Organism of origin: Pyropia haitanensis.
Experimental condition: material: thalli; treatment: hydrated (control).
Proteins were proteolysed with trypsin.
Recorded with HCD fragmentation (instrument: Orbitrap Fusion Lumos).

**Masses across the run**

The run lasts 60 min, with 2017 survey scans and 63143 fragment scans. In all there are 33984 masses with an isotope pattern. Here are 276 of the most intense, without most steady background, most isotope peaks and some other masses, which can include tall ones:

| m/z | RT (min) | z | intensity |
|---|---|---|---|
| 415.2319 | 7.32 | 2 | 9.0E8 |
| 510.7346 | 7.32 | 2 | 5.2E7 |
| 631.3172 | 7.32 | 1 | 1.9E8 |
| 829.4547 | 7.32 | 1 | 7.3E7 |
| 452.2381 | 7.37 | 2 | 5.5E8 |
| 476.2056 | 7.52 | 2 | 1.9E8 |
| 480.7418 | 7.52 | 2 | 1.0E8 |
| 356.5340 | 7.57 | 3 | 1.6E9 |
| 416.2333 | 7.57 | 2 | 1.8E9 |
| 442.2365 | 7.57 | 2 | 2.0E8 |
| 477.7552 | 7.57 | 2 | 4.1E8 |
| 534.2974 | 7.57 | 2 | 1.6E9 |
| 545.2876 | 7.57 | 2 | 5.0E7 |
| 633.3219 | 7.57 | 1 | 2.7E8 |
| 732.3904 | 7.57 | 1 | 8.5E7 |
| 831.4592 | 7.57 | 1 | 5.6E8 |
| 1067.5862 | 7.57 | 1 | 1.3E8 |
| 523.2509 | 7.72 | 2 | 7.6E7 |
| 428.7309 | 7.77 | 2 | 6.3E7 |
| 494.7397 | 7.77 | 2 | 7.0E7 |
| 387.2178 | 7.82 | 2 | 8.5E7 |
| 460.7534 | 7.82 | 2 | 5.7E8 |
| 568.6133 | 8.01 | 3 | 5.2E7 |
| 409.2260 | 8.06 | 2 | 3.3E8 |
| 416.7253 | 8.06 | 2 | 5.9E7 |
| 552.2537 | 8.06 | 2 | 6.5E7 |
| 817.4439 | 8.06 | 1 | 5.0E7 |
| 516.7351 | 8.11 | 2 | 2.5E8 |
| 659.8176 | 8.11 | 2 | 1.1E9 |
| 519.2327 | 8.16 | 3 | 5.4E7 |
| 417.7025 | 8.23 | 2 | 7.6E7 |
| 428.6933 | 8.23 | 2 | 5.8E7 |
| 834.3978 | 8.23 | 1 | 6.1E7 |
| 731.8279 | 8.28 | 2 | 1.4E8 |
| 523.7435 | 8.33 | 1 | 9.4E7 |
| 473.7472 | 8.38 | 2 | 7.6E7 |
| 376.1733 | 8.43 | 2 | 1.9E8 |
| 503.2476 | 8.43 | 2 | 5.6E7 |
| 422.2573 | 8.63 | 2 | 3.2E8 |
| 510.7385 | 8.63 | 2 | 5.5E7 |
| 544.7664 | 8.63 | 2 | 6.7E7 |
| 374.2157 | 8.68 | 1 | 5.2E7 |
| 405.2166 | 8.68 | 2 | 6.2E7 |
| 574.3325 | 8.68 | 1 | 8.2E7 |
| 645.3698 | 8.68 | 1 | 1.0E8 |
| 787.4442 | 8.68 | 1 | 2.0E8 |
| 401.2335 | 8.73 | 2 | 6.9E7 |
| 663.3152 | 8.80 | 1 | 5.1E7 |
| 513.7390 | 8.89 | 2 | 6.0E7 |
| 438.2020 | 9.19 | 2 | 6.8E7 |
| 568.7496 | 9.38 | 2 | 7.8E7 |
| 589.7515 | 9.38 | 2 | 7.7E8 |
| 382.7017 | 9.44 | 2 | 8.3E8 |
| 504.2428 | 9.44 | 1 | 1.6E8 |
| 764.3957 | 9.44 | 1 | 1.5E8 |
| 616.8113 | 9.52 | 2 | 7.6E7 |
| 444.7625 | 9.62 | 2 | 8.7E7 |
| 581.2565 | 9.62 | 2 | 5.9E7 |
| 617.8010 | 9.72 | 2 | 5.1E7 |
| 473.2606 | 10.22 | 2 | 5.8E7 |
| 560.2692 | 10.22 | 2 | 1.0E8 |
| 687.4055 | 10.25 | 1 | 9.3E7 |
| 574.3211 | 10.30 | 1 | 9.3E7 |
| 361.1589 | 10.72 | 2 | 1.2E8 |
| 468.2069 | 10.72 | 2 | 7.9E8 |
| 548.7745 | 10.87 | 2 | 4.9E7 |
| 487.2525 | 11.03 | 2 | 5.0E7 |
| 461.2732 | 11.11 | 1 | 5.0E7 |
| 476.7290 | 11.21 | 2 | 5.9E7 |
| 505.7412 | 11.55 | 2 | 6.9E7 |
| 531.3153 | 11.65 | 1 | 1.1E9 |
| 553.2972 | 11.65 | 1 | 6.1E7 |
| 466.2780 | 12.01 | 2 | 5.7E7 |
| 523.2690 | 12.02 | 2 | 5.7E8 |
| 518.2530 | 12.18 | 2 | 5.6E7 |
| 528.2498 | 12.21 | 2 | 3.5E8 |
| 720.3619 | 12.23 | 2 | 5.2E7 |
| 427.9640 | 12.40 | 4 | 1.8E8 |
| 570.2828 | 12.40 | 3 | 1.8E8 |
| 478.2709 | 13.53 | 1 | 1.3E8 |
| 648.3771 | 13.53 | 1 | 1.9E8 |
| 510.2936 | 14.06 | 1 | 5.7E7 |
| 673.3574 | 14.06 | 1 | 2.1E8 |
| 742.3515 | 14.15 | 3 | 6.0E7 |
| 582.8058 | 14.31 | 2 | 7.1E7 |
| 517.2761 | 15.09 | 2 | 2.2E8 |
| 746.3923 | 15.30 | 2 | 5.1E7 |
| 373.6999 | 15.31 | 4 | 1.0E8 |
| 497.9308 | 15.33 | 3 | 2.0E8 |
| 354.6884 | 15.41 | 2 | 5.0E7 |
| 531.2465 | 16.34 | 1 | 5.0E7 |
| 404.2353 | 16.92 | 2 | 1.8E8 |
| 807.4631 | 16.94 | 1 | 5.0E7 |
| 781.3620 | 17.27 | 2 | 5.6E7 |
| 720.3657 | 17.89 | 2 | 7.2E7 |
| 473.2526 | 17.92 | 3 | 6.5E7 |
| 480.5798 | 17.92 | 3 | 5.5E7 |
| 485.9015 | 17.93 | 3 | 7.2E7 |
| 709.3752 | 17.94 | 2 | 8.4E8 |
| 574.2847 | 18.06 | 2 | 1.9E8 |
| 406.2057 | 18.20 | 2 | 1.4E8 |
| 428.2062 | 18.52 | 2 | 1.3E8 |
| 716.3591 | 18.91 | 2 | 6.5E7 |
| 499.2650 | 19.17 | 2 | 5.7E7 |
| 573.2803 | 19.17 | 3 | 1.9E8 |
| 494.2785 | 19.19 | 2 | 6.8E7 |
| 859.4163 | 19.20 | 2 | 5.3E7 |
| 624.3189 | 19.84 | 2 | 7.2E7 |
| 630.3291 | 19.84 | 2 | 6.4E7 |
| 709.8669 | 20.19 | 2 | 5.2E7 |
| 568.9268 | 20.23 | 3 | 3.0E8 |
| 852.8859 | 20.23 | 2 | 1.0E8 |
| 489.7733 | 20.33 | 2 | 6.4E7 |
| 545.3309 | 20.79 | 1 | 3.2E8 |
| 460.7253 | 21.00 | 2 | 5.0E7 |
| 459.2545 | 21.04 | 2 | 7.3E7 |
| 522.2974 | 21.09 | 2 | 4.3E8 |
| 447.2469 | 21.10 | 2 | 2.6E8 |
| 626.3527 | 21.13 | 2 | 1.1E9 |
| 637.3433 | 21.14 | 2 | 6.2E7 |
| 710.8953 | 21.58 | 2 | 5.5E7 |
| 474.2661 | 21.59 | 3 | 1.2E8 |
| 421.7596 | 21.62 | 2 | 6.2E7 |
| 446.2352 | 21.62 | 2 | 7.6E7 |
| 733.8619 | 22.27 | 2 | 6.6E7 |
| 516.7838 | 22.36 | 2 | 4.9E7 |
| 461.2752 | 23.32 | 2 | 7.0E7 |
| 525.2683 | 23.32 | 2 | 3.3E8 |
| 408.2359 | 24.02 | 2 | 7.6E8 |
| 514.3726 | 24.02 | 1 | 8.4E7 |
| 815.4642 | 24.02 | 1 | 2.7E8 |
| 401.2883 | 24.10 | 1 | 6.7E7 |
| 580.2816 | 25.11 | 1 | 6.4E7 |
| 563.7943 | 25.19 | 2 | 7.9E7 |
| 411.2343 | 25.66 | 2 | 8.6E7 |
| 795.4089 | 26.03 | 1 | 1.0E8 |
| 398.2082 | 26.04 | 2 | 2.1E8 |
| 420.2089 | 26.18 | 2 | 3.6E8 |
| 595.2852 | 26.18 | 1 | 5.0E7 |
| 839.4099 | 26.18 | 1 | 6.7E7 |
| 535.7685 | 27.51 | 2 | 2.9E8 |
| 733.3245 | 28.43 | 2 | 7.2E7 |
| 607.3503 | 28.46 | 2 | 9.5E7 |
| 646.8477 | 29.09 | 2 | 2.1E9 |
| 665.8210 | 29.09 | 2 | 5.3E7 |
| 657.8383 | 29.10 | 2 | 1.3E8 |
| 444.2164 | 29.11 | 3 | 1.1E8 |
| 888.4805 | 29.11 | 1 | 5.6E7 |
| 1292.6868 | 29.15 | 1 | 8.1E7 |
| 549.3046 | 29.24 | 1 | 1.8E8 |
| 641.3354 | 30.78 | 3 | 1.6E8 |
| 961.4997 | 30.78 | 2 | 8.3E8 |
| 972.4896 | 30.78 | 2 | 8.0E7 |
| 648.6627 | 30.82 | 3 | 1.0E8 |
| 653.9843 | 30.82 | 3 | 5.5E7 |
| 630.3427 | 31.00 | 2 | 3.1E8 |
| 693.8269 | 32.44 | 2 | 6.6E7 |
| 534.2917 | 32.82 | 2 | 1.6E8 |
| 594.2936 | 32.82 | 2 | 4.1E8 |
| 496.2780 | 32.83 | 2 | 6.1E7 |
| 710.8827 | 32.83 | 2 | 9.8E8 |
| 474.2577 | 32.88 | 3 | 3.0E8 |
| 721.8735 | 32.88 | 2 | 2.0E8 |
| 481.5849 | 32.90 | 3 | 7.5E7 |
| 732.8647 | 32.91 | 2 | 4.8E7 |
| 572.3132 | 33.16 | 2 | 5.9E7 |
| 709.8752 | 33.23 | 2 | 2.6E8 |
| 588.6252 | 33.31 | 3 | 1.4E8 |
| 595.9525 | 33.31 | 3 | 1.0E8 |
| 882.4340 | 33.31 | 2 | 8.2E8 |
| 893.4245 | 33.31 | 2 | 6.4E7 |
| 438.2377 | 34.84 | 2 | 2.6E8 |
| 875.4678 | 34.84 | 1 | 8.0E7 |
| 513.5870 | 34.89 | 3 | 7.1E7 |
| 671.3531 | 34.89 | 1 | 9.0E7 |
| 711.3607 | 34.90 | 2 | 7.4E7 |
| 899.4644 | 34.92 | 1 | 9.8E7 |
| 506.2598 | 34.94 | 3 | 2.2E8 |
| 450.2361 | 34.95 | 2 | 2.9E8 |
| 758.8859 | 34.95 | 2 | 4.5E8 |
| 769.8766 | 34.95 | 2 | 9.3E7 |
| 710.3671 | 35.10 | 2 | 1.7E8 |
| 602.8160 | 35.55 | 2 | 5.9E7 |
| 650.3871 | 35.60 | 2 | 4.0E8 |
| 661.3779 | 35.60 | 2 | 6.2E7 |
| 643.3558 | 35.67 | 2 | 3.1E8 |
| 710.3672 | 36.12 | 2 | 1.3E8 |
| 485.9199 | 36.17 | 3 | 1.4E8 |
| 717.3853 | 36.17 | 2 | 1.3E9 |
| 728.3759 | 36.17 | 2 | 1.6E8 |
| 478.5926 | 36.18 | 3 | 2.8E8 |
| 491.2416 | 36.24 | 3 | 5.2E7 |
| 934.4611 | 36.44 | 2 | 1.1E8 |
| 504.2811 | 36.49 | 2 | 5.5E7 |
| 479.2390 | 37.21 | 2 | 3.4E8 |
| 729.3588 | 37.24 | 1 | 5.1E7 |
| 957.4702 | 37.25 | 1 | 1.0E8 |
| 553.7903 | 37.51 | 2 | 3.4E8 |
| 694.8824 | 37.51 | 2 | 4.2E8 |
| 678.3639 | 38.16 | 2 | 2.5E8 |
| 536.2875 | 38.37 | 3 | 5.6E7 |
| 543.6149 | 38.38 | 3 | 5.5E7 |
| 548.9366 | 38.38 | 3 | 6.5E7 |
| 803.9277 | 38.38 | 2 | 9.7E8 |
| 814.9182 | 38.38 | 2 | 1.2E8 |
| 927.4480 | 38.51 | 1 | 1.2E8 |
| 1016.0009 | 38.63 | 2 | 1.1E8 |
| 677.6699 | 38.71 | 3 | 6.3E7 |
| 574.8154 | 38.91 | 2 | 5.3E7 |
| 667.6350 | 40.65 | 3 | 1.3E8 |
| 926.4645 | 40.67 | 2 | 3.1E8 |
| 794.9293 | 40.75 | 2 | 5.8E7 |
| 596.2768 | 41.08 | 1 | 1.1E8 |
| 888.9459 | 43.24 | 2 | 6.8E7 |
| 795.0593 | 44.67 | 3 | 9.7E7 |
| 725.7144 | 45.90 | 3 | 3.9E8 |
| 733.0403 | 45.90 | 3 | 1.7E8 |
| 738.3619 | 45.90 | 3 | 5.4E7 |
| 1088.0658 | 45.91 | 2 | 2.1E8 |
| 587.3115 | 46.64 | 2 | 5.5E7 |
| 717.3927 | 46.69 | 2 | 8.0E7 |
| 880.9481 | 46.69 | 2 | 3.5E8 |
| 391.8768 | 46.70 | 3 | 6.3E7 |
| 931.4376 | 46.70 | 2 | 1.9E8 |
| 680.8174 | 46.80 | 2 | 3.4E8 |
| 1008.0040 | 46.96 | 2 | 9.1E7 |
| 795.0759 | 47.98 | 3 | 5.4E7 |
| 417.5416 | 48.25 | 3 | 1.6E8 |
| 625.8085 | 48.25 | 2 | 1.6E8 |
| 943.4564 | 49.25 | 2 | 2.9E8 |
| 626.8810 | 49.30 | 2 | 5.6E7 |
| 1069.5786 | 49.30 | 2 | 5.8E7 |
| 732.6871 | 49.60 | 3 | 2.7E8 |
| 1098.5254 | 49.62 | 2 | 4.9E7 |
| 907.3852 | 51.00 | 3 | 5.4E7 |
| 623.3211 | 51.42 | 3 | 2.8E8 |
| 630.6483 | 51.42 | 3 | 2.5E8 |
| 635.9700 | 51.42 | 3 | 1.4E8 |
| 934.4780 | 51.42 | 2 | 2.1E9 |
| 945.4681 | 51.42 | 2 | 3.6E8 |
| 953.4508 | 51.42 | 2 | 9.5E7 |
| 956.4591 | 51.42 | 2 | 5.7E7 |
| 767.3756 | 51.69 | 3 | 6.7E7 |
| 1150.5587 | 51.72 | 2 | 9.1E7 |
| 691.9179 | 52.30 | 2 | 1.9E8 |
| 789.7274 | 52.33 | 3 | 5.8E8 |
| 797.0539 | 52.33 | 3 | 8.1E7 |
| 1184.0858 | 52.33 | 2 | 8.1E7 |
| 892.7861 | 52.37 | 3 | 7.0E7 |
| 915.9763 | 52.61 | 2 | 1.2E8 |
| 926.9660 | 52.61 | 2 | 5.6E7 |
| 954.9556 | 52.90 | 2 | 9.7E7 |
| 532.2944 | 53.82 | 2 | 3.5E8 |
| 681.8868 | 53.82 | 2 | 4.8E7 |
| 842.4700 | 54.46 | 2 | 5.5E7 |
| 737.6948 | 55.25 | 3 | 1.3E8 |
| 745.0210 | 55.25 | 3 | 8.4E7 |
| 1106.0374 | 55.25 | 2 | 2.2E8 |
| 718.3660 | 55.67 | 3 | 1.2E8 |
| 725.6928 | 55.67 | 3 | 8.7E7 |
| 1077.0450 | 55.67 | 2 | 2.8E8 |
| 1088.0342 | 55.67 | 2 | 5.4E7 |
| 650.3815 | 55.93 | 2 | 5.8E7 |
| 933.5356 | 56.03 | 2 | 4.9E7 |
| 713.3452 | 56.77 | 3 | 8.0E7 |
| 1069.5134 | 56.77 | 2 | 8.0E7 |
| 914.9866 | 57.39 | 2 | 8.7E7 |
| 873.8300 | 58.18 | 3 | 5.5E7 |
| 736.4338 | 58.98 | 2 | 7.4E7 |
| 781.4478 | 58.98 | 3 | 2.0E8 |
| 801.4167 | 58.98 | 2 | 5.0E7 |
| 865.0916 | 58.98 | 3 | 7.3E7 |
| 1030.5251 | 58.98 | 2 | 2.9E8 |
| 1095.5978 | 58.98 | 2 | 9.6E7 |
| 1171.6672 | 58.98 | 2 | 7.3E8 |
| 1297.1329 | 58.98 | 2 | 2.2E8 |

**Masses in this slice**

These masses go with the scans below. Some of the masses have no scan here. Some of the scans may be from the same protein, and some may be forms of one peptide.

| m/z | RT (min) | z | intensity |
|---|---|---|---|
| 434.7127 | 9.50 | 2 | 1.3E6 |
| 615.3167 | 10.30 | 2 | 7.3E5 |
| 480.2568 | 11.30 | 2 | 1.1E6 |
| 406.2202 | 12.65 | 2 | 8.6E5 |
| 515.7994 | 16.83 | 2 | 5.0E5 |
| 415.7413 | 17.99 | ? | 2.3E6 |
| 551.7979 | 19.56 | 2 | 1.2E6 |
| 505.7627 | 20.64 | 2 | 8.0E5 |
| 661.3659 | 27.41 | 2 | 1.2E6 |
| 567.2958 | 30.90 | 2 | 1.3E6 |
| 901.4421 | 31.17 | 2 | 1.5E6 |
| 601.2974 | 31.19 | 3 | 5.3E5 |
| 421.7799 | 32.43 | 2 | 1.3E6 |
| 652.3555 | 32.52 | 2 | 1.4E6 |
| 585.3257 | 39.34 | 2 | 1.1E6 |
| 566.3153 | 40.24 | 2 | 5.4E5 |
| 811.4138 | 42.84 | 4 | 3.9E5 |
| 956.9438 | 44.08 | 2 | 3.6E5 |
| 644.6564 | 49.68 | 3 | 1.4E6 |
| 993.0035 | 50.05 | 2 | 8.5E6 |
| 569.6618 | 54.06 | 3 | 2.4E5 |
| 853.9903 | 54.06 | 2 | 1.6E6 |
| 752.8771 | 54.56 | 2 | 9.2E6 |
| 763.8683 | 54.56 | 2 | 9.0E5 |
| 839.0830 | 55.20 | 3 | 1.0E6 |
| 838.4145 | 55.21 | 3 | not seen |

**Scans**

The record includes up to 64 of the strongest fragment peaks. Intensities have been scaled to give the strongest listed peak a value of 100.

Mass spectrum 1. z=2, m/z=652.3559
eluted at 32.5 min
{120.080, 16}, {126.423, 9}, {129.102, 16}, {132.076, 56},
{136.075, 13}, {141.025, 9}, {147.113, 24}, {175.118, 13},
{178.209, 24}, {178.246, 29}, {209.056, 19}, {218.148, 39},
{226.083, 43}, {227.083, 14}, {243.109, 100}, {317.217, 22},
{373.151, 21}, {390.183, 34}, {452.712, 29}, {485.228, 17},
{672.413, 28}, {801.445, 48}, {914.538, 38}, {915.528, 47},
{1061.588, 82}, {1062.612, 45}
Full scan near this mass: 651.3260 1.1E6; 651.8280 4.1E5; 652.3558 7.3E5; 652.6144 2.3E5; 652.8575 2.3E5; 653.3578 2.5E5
Peaks accounted for: y1 = 147.113 | y2 = 218.148 | y3 = 317.217 | y6 = 672.413 | y7 = 801.445 | y8 = 914.538 | y9 = 1061.588 | b2 = 243.109 | b3 = 390.183 | y1-H2O = 129.102 | b2-NH3 = 226.083 | b3-NH3 = 373.151 | immonium F = 120.080
Top hit: NQFLENQLVAK
ID confidence: near certain, 99%

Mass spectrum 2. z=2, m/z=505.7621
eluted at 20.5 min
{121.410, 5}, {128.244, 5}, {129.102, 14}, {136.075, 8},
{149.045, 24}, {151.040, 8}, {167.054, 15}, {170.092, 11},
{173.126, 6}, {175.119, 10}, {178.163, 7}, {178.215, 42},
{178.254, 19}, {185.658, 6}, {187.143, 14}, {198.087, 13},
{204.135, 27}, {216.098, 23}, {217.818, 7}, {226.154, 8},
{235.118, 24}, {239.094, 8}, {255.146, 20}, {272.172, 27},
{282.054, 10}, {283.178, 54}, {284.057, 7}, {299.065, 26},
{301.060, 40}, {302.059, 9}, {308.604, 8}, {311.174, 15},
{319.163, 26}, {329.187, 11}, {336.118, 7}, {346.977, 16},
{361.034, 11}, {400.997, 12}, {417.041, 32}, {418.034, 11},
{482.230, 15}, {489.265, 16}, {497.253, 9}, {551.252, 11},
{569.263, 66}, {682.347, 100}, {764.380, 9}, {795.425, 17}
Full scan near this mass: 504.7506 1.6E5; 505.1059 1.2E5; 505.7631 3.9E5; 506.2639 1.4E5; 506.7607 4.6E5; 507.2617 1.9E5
Peaks accounted for: y2 = 204.135 | y3 = 319.163 | y4 = 482.230 | y5 = 569.263 | y6 = 682.347 | y7 = 795.425 | b3 = 216.098 | b4 = 329.187 | y1-H2O = 129.102 | y5-H2O = 551.252 | b3-H2O = 198.087 | b4-H2O = 311.174 | precursor-NH3++ = 497.253 | immonium Y = 136.075
Top hit: GGTIISYDGK
ID confidence: near certain, 99%

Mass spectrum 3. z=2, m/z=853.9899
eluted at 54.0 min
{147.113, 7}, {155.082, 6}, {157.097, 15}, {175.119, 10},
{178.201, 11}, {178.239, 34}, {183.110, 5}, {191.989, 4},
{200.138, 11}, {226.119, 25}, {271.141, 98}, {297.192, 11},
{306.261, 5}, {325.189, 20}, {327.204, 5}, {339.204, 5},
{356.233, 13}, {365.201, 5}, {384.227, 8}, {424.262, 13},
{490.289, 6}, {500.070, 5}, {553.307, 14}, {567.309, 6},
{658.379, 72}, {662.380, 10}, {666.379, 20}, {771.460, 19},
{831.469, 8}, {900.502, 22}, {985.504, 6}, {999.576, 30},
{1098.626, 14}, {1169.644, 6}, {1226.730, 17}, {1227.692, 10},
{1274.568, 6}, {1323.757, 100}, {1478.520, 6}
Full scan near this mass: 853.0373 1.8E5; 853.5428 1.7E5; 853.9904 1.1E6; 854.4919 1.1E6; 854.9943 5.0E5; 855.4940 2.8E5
Peaks accounted for: y1 = 147.113 | y4 = 490.289 | y6 = 658.379 | y7 = 771.460 | y8 = 900.502 | y9 = 999.576 | y13 = 1323.757 | y13++ = 662.380 | b2 = 157.097 | b3 = 271.141 | b4 = 384.227 | a4 = 356.233 | internal PG = 155.082 | internal PGA = 226.119 | internal NLP = 325.189 | internal VNL = 327.204 | internal LPGA = 339.204
Top hit: GVNLPGAVVELPALTEK
ID confidence: near certain, 99%

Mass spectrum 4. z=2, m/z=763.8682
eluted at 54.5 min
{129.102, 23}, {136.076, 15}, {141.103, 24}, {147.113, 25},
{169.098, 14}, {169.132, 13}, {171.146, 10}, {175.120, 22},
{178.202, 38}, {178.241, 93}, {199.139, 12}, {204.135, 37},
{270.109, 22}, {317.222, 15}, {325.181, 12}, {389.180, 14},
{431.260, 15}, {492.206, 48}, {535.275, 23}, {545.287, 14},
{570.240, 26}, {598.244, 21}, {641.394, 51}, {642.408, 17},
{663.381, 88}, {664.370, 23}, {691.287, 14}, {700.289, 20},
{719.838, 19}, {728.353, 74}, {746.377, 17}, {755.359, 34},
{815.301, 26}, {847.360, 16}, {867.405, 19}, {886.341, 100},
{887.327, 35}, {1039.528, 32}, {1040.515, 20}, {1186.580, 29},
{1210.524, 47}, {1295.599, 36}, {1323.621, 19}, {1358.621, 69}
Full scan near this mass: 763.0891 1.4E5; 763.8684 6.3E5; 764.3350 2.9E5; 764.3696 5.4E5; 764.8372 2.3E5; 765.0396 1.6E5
Peaks accounted for: y1 = 147.113 | y2 = 204.135 | y3 = 317.222 | y4 = 431.260 | y6 = 641.394 | y9 = 1039.528 | y10 = 1186.580 | y12 = 1358.621 | y13++ = 728.353 | b2 = 169.098 | b8 = 886.341 | b11 = 1210.524 | b12 = 1323.621 | y1-H2O = 129.102 | y13-NH3++ = 719.838 | a2 = 141.103 | precursor-NH3++ = 755.359 | internal PGD = 270.109
Top hit: APGDFNFDPLNLGK with a sodium ion in place of a proton (+21.982 Da); the site is not settled
ID confidence: very likely, 90%

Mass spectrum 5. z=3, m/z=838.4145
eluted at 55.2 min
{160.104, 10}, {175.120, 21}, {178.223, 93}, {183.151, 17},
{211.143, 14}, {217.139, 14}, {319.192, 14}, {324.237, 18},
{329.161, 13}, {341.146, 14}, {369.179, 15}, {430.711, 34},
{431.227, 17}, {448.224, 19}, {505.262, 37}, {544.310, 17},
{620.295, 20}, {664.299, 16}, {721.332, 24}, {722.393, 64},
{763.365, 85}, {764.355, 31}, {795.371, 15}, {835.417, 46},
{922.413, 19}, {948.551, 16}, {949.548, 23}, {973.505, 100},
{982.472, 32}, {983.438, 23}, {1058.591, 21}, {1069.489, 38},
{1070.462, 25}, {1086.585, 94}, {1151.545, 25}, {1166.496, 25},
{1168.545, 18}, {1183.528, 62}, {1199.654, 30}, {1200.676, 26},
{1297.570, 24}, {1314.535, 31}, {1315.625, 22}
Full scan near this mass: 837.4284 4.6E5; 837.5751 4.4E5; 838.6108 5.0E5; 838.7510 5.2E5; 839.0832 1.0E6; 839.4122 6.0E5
Peaks accounted for: y3 = 319.192 | y3++ = 160.104 | y5 = 505.262 | y6 = 620.295 | y7 = 721.332 | y10 = 1069.489 | y11 = 1183.528 | b6 = 664.299 | b7 = 763.365 | b8++ = 430.711 | b9 = 973.505 | b10 = 1086.585 | b11 = 1199.654 | y11-NH3 = 1166.496 | a10 = 1058.591 | internal PL-CO = 183.151 | internal PL = 211.143
Top hit: KYEGADVPLLLMNSFNTDGETAK
ID confidence: near certain, 98%

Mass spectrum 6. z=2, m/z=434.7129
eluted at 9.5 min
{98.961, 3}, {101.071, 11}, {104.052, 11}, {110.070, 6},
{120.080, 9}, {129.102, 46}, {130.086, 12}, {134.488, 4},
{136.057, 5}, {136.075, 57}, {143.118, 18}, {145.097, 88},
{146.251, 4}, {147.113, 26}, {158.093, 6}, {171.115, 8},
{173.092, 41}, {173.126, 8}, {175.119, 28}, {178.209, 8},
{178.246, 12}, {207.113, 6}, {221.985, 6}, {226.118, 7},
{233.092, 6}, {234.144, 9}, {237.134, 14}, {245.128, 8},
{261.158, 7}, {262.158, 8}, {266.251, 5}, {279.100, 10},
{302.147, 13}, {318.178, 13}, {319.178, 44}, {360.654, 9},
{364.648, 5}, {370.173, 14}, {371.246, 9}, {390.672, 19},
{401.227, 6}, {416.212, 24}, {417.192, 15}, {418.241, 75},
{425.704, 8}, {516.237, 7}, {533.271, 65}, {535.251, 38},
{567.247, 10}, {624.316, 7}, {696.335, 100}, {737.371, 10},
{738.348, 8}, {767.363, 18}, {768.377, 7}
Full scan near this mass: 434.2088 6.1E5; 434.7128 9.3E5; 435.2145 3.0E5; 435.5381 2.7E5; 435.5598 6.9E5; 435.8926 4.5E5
Peaks accounted for: y1 = 175.119 | y3 = 319.178 | y4 = 418.241 | y5 = 533.271 | y6 = 696.335 | y7 = 767.363 | b2 = 173.092 | y1-NH3 = 158.093 | y2-NH3 = 245.128 | y3-NH3 = 302.147 | y5-NH3 = 516.237 | a2 = 145.097 | precursor-H2O++ = 425.704 | internal YD = 279.100 | immonium Y = 136.075
Top hit: TAYDVGSR
ID confidence: near certain, 99%

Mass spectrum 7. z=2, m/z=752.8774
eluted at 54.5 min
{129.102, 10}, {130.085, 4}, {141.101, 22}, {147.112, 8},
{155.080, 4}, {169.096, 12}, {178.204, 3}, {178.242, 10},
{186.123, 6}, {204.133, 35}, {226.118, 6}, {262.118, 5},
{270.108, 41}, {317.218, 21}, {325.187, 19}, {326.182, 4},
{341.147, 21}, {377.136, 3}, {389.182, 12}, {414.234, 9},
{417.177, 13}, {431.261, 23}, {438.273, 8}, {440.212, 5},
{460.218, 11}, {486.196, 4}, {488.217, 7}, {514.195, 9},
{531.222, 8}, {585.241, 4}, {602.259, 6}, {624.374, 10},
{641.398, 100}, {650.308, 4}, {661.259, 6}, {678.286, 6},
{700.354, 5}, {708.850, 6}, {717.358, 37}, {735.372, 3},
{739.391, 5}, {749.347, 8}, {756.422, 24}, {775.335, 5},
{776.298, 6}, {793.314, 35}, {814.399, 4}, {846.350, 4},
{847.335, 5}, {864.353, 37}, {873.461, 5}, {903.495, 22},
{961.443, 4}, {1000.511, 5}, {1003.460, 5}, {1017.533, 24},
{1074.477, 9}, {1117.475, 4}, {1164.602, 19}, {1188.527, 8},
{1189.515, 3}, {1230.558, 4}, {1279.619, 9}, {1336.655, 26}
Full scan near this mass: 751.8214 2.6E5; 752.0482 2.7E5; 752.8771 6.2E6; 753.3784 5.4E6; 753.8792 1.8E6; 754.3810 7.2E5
Compared with scan 4, this peptide measures about 21.98 Da lighter. Shared peaks include that scan's b2, y1, y2, y3, y4 and y6. Moved by the same mass: scan 4's b8 to 864.353, b11 to 1188.527, y9 to 1017.533, y10 to 1164.602, y12 to 1336.655.
Peaks accounted for: y1 = 147.112 | y2 = 204.133 | y3 = 317.218 | y4 = 431.261 | y6 = 641.398 | y7 = 756.422 | y8 = 903.495 | y9 = 1017.533 | y10 = 1164.602 | y11 = 1279.619 | y12 = 1336.655 | y13++ = 717.358 | b2 = 169.096 | b3 = 226.118 | b4 = 341.147 | b5 = 488.217 | b6 = 602.259 | b8 = 864.353 | b10 = 1074.477 | b11 = 1188.527 | y1-H2O = 129.102 | y1-NH3 = 130.085 | y2-H2O = 186.123 | y4-NH3 = 414.234 | y6-NH3 = 624.374 | y7-NH3 = 739.391 | y9-NH3 = 1000.511 | y13-NH3++ = 708.850 | b8-H2O = 846.350 | b8-NH3 = 847.335 | a2 = 141.101 | a5 = 460.218 | internal PG = 155.080 | internal FN = 262.118 | internal PGD = 270.108 | internal PLN = 325.187 | internal PGDF = 417.177 | internal PLNL = 438.273 | internal DPLN = 440.212 | internal PGDFN = 531.222 | internal PGDFNF = 678.286
Top hit: APGDFNFDPLNLGK
ID confidence: near certain, 99%

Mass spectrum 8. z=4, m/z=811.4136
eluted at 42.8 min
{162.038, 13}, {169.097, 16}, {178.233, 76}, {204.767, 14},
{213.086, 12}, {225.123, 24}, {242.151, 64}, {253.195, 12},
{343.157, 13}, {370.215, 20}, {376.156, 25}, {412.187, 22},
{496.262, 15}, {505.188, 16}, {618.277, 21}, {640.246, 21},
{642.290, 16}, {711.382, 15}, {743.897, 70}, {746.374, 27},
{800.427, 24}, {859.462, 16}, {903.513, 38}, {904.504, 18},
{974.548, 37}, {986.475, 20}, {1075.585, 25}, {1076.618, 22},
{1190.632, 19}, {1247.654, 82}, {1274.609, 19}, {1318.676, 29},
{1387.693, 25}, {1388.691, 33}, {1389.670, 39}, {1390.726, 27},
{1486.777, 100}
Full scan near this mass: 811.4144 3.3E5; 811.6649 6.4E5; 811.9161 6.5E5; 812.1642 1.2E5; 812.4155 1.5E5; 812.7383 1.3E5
Peaks accounted for: y8 = 903.513 | y9 = 974.548 | y10 = 1075.585 | y11 = 1190.632 | y12 = 1247.654 | y13 = 1318.676 | y15 = 1486.777 | y15++ = 743.897 | y15+++ = 496.262 | y16++ = 800.427 | y26++ = 1388.691 | b2 = 242.151 | b3 = 370.215 | b2-NH3 = 225.123 | internal PA = 169.097 | internal PD = 213.086 | internal PYDEL = 618.277 | internal PDANML = 642.290
Top hit: IQQPDANMLKPYDELPAAGDTASEGELLKK
ID confidence: very likely, 90%

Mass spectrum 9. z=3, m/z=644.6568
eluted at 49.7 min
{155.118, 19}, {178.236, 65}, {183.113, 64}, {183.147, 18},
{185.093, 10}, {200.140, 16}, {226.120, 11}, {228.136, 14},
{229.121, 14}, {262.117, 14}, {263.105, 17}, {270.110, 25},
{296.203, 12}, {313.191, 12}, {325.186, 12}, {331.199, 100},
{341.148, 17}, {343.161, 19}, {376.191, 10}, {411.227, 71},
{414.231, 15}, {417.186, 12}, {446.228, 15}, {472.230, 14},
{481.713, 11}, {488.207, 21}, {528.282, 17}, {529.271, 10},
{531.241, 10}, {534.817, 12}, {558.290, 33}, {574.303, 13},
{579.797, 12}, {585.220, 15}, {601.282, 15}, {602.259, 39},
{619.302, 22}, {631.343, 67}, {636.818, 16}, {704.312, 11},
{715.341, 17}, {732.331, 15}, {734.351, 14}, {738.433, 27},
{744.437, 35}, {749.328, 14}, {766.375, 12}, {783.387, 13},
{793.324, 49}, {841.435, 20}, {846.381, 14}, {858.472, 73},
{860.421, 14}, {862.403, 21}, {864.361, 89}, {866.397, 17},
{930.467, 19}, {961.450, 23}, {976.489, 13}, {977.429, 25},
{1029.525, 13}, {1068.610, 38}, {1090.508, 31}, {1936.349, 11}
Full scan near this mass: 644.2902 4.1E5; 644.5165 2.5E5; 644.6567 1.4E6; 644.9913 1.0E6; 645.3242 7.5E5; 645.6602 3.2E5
Relative to scan 7, the neutral mass is about 427.21 Da heavier. Shared peaks include scan 7's b3, b4, b6 and b8. Shifted by that mass: scan 7's y2 to 631.343 (y6 here), y3 to 744.437 (y7 here), y4 to 858.472 (y8 here), y6 to 1068.610 (y10 here).
Peaks accounted for: y3 = 331.199 | y4 = 446.228 | y6 = 631.343 | y7 = 744.437 | y8 = 858.472 | y10 = 1068.610 | b3 = 226.120 | b4 = 341.148 | b6 = 602.259 | b7 = 749.328 | b8 = 864.361 | y3-H2O = 313.191 | y8-NH3 = 841.435 | internal PGD = 270.110 | internal PLN = 325.186
Top hit: APGDFNFDPLNLGKDPSK
ID confidence: near certain, 98%

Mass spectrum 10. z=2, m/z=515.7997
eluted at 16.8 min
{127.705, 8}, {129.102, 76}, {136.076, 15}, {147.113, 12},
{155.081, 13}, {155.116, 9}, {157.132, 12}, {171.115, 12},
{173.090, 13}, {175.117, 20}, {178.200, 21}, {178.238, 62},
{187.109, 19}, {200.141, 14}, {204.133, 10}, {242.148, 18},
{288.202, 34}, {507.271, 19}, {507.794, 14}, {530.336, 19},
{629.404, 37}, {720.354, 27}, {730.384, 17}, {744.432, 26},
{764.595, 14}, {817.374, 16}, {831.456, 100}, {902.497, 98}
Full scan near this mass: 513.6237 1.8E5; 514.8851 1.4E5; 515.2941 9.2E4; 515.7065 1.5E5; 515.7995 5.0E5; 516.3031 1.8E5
Peaks accounted for: y1 = 175.117 | y2 = 288.202 | y4 = 530.336 | y5 = 629.404 | y6 = 744.432 | y7 = 831.456 | y8 = 902.497 | b2 = 200.141
Top hit: KASDVIQ(deam)IR
ID confidence: near certain, 98%

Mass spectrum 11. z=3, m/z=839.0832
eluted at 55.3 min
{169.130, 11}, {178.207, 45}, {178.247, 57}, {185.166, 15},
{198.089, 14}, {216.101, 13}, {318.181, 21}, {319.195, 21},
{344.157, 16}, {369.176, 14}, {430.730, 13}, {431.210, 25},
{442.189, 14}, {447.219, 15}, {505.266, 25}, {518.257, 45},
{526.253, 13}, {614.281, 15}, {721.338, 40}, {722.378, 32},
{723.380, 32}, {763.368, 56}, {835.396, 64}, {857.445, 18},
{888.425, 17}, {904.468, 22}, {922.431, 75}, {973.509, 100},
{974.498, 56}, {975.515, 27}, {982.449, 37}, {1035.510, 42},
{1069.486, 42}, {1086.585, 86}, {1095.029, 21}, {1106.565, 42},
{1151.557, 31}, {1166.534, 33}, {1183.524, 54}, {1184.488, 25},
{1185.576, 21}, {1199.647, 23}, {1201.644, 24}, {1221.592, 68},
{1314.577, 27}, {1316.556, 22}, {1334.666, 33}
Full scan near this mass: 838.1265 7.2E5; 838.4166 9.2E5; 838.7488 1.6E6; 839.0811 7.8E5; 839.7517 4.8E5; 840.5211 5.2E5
Peaks accounted for: y3 = 319.195 | y5 = 505.266 | y7 = 721.338 | y8 = 835.396 | y9 = 982.449 | y10 = 1069.486 | y11 = 1183.524 | y12 = 1314.577 | b7 = 763.368 | b9 = 973.509 | b10 = 1086.585 | b11 = 1199.647 | y4-NH3 = 431.210 | b16-NH3++ = 888.425
Top hit: KYEGADVPLLLMNSFNTDGETAK with an M+2 precursor
ID confidence: near certain, 99%

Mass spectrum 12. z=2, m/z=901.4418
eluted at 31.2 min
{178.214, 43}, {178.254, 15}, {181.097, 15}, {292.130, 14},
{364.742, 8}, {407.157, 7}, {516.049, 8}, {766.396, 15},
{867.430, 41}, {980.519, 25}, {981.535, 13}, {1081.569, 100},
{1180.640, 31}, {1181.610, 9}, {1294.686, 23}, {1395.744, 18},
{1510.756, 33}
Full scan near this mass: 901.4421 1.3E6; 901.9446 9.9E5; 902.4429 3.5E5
Peaks accounted for: y6 = 766.396 | y7 = 867.430 | y8 = 980.519 | y9 = 1081.569 | y10 = 1180.640 | y11 = 1294.686 | y12 = 1395.744 | y13 = 1510.756 | b2 = 292.130 | b3 = 407.157
Top hit: YQDTNVTITTFQQSR
ID confidence: near certain, 99%

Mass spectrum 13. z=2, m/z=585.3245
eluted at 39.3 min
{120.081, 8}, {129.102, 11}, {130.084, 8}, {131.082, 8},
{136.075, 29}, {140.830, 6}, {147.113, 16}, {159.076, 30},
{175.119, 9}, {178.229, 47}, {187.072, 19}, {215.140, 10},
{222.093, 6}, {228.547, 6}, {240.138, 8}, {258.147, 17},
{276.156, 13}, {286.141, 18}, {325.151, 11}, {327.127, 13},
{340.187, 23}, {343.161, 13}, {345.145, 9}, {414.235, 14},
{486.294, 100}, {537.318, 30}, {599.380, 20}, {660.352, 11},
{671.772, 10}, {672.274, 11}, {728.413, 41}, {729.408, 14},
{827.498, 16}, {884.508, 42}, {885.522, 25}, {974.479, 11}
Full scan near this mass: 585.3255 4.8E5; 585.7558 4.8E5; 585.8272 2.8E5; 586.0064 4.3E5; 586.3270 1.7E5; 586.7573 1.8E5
Peaks accounted for: y1 = 147.113 | y2 = 276.156 | y4 = 486.294 | y5 = 599.380 | y6 = 728.413 | y7 = 827.498 | y8 = 884.508 | b3 = 286.141 | b4 = 343.161 | y1-H2O = 129.102 | y1-NH3 = 130.084 | b4-H2O = 325.151 | a3 = 258.147 | internal EIP = 340.187
Top hit: GDLGVEIPIEK
ID confidence: near certain, 99%

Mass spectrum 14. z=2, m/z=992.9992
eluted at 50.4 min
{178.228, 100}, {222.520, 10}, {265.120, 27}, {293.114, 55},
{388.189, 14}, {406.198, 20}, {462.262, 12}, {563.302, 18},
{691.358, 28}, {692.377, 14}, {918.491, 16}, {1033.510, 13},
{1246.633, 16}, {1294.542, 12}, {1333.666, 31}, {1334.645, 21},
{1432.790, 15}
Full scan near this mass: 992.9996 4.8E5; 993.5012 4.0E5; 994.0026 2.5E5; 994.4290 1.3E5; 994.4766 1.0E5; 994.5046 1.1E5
Peaks accounted for: y4 = 462.262 | y5 = 563.302 | y7 = 691.358 | y9 = 918.491 | y10 = 1033.510 | y12 = 1246.633 | y13 = 1333.666 | b2 = 293.114 | b3 = 406.198 | b3-H2O = 388.189 | b12-NH3 = 1334.645 | a2 = 265.120
Top hit: EYLFVSNVDNLGATVDTK
ID confidence: near certain, 99%

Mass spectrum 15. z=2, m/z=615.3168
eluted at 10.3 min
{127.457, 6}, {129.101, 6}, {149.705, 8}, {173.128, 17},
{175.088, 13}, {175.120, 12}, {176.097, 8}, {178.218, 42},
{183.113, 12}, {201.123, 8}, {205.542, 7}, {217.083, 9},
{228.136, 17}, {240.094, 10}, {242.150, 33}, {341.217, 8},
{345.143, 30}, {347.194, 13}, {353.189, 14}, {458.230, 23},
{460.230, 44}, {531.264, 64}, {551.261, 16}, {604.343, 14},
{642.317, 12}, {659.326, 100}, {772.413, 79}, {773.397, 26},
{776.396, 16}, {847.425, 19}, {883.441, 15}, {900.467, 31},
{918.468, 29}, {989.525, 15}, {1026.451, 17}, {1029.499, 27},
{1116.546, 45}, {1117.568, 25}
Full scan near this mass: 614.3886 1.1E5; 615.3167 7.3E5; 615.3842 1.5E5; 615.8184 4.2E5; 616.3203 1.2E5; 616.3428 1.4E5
Peaks accounted for: y1 = 175.120 | y4 = 460.230 | y5 = 531.264 | y6 = 659.326 | y7 = 772.413 | y8 = 900.467 | y9 = 1029.499 | y10 = 1116.546 | b2 = 201.123 | b4 = 458.230 | y8-NH3 = 883.441 | b2-H2O = 183.113 | a2 = 173.128 | internal SE = 217.083 | internal QL = 242.150 | internal SEQ = 345.143
Top hit: ISEQLQAGNNR
ID confidence: near certain, 99%

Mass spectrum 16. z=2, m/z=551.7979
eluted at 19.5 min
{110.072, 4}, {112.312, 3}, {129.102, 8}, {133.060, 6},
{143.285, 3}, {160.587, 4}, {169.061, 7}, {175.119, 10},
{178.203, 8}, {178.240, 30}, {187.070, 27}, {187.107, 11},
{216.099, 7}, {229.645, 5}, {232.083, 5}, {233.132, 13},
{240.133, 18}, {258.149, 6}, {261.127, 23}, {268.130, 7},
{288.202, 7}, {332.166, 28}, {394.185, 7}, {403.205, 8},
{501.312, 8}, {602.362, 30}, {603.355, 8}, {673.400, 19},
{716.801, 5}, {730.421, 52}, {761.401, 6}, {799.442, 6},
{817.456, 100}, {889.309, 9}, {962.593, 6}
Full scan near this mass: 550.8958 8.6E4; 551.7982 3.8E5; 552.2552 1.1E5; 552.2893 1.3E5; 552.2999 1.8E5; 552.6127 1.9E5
Peaks accounted for: y1 = 175.119 | y2 = 288.202 | y4 = 501.312 | y5 = 602.362 | y6 = 673.400 | y7 = 730.421 | y8 = 817.456 | b2 = 187.070 | y8-H2O = 799.442 | b2-H2O = 169.061 | b3-H2O = 268.130 | internal VS = 187.107 | internal TN = 216.099
Top hit: EGVSGATNVLR
ID confidence: near certain, 99%

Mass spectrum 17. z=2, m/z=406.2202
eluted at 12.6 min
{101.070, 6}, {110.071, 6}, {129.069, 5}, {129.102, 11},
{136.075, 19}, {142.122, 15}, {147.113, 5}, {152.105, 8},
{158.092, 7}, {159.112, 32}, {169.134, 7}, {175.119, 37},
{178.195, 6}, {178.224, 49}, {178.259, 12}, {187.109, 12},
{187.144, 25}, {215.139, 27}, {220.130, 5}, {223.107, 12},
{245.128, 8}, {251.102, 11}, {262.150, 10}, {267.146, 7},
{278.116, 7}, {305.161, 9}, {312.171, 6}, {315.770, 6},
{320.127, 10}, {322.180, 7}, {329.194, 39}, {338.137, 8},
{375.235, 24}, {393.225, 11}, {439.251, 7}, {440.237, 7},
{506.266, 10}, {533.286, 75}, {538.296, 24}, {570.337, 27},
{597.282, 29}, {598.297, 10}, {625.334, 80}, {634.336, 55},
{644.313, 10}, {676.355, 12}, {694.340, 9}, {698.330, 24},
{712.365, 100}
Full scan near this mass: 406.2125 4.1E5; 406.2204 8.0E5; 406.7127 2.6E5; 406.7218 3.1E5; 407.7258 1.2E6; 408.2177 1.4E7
Peaks accounted for: y1 = 175.119 | y2 = 262.150 | y3 = 375.235 | y4 = 538.296 | y5 = 625.334 | y6 = 712.365 | b2 = 187.109 | y1-NH3 = 158.092 | y2-NH3 = 245.128 | y6-H2O = 694.340 | a2 = 159.112 | internal SSY-H2O = 320.127 | internal SSY = 338.137 | immonium Y = 136.075
Top hit: VSSYLSR
ID confidence: near certain, 99%

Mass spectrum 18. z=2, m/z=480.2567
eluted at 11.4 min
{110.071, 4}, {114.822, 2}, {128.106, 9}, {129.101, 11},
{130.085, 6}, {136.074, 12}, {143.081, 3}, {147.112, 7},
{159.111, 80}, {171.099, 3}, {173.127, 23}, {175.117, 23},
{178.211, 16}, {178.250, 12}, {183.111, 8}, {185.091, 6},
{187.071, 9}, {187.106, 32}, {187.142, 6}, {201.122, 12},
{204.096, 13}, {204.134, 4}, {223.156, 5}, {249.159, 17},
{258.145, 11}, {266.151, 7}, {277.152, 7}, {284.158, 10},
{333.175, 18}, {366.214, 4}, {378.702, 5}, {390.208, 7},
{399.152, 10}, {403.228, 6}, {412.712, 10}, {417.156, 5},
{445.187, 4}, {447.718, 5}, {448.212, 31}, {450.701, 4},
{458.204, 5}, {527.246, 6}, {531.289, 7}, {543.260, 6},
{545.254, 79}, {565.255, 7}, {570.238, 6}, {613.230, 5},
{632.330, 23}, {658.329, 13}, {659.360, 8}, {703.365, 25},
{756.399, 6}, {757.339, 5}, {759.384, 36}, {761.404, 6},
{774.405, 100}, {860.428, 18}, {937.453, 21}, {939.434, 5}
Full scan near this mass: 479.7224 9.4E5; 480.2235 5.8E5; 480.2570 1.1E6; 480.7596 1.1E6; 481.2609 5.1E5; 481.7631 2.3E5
Peaks accounted for: y1 = 147.112 | y3 = 333.175 | y5 = 545.254 | y7 = 759.384 | y8 = 860.428 | b2 = 201.122 | y1-H2O = 129.101 | y1-NH3 = 130.085 | y2-H2O = 258.145 | y5-H2O = 527.246 | b2-H2O = 183.111 | b3-H2O = 284.158 | a2 = 173.127
Top hit: VTTLPDGEK
ID confidence: near certain, 99%

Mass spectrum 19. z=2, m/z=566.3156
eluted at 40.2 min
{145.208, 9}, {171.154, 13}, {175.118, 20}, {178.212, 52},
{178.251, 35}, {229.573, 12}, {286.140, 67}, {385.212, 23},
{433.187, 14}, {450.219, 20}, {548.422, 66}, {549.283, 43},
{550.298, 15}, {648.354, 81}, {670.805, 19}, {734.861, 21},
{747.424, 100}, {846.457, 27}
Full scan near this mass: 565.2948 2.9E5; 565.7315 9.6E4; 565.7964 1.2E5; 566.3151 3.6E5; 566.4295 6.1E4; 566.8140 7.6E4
Peaks accounted for: y1 = 175.118 | y4 = 450.219 | y5 = 549.283 | y6 = 648.354 | y7 = 747.424 | b3 = 286.140 | b4 = 385.212 | y4-NH3 = 433.187
Top hit: GDLVVVVSGMR
ID confidence: near certain, 99%

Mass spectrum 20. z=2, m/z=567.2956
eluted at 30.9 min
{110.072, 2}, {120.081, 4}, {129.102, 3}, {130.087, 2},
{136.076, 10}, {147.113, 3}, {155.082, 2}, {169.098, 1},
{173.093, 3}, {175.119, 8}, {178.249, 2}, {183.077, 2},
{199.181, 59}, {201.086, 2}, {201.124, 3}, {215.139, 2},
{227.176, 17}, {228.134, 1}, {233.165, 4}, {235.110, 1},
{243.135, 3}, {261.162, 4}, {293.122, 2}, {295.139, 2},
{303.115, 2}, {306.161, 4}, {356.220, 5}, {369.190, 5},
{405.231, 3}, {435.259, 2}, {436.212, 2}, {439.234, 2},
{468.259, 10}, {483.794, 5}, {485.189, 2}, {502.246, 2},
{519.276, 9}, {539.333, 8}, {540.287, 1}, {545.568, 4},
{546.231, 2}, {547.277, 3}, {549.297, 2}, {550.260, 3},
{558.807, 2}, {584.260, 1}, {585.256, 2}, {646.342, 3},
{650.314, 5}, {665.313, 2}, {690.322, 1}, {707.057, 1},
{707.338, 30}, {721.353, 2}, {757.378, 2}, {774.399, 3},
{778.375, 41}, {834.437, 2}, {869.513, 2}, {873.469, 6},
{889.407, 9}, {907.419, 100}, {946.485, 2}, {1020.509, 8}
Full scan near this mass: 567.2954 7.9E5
Peaks accounted for: y1 = 175.119 | y2 = 306.161 | y3 = 405.231 | y4 = 519.276 | y5 = 650.314 | y6 = 707.338 | y7 = 778.375 | y8 = 907.419 | y9 = 1020.509 | b2 = 227.176 | b3 = 356.220 | y4-NH3 = 502.246 | y8-H2O = 889.407 | a2 = 199.181 | internal EA-CO = 173.093 | internal EA-H2O = 183.077 | internal EA = 201.086 | internal IE-CO = 215.139 | internal IE = 243.135 | internal GMN = 303.115
Top hit: LIEAGMNVMR
ID confidence: near certain, 99%

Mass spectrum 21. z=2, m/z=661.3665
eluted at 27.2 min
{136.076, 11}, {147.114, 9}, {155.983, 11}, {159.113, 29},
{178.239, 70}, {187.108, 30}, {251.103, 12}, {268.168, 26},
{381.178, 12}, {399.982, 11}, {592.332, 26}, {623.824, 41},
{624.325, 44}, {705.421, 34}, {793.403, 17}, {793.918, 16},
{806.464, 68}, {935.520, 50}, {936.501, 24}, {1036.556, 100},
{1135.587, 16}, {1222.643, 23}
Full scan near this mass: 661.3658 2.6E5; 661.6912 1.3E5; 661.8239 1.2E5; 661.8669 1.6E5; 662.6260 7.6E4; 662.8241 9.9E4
Peaks accounted for: y1 = 147.114 | y6 = 592.332 | y7 = 705.421 | y8 = 806.464 | y9 = 935.520 | y10 = 1036.556 | y12 = 1222.643 | b2 = 187.108 | b3-H2O = 268.168 | a2 = 159.113
Top hit: VSVTETITSSAVK
ID confidence: near certain, 99%

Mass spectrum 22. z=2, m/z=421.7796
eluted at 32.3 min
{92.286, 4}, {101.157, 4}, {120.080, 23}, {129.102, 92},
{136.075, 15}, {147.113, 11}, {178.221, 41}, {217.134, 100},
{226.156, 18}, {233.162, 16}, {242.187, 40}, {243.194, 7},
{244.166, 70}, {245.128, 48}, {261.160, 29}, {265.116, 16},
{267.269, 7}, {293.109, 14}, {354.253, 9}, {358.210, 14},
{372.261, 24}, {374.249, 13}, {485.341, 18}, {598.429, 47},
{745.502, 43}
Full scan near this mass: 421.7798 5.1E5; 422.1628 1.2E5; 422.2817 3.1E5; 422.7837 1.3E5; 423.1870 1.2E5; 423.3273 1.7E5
Peaks accounted for: y1 = 147.113 | y2 = 244.166 | y3 = 372.261 | y4 = 485.341 | y5 = 598.429 | y6 = 745.502 | b2 = 245.128 | b3 = 358.210 | y1-H2O = 129.102 | y2-H2O = 226.156 | y3-H2O = 354.253 | a2 = 217.134 | internal LK = 242.187 | internal FL = 261.160 | immonium F = 120.080
Top hit: PFLLKPK
ID confidence: near certain, 99%

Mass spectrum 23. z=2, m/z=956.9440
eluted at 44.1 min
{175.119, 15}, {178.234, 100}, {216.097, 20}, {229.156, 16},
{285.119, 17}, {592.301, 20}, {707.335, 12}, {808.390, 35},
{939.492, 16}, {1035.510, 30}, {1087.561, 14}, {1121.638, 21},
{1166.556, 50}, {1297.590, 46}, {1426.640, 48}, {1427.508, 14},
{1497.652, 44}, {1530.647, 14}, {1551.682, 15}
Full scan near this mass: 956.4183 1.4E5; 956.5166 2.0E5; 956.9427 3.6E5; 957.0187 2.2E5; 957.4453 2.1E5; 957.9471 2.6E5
Peaks accounted for: y1 = 175.119 | y5 = 592.301 | y6 = 707.335 | y7 = 808.390 | y9 = 1035.510 | y10 = 1166.556 | y11 = 1297.590 | y12 = 1426.640 | y13 = 1497.652 | b2 = 216.097 | b3-H2O = 285.119
Top hit: SQSLAEMMNITDTSTQR
ID confidence: near certain, 99%

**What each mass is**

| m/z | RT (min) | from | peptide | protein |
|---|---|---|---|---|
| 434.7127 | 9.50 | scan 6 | TAYDVGSR | Uncharacterized protein (A0ACC3CHH7) |
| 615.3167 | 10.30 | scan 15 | ISEQLQAGNNR | Uncharacterized protein (A0ACC3BUX2) |
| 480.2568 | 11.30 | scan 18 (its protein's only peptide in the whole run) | VTTLPDGEK | Uncharacterized protein (A0ACC3C8B4) (rests on one peptide) |
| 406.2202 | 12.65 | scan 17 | VSSYLSR | glugp |
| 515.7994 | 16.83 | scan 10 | KASDVIQ(deam)IR | Uncharacterized protein (A0ACC3CHH7) |
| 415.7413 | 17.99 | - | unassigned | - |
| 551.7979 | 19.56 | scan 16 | EGVSGATNVLR | Uncharacterized protein (A0ACC3CHH7) |
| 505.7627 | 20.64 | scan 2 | GGTIISYDGK | glugp |
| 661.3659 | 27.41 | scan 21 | VSVTETITSSAVK | Uncharacterized protein (A0ACC3CHH7) |
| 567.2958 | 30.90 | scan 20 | LIEAGMNVMR | Uncharacterized protein (A0ACC3CHH7) |
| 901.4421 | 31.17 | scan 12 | YQDTNVTITTFQQSR | glugp |
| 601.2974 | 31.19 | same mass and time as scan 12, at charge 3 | YQDTNVTITTFQQSR | glugp |
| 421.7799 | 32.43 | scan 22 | PFLLKPK | Uncharacterized protein (A0ACC3C8Q6) |
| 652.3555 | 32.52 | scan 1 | NQFLENQLVAK | Uncharacterized protein (A0ACC3BUX2) |
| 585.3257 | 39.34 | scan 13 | GDLGVEIPIEK | Uncharacterized protein (A0ACC3CHH7) |
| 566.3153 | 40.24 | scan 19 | GDLVVVVSGMR | Uncharacterized protein (A0ACC3CHH7) |
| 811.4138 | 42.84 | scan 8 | IQQPDANMLKPYDELPAAGDTASEGELLKK | glugp |
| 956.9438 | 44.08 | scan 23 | SQSLAEMMNITDTSTQR | a variant or close relative of glugp |
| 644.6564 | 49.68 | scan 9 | APGDFNFDPLNLGKDPSK | Uncharacterized protein (A0ACC3C8Q6) |
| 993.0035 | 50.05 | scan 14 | EYLFVSNVDNLGATVDTK | glugp |
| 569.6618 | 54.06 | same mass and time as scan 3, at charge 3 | GVNLPGAVVELPALTEK | Uncharacterized protein (A0ACC3CHH7) |
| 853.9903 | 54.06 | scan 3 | GVNLPGAVVELPALTEK | Uncharacterized protein (A0ACC3CHH7) |
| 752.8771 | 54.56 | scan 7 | APGDFNFDPLNLGK | Uncharacterized protein (A0ACC3C8Q6) |
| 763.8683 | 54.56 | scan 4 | APGDFNFDPLNLGK, carrying a sodium ion in place of a proton (+21.982 Da) at an undetermined site | Uncharacterized protein (A0ACC3C8Q6) |
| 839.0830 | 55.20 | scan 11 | KYEGADVPLLLMNSFNTDGETAK with an M+2 precursor | glugp |
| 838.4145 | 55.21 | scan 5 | KYEGADVPLLLMNSFNTDGETAK | glugp |

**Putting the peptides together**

- Scans 1 and 15: 2 peptides of Uncharacterized protein (I4F81_004421, A0ACC3BUX2, Pyropia yezoensis). These scans cover residues 40-50 and 88-98 of its 131 residues.
- Scans 2, 5, 8, 11, 12, 14, 17 and 23: 7 peptides of UTP--glucose-1-phosphate uridylyltransferase (glugp, A0A1J0I8U6, Pyropia haitanensis) or of its close relatives.
- Scans 3, 6, 10, 13, 16, 19, 20 and 21: 8 peptides of Uncharacterized protein (I4F81_012097, A0ACC3CHH7, Pyropia yezoensis). These scans cover residues 46-55, 180-196, 219-227, 268-278, 381-401 and 475-496 of its 501 residues.
- Scans 4, 7, 9 and 22: 3 peptides of Uncharacterized protein (I4F81_009187, A0ACC3C8Q6, Pyropia yezoensis). These scans cover residues 48-54 and 155-172 of its 215 residues.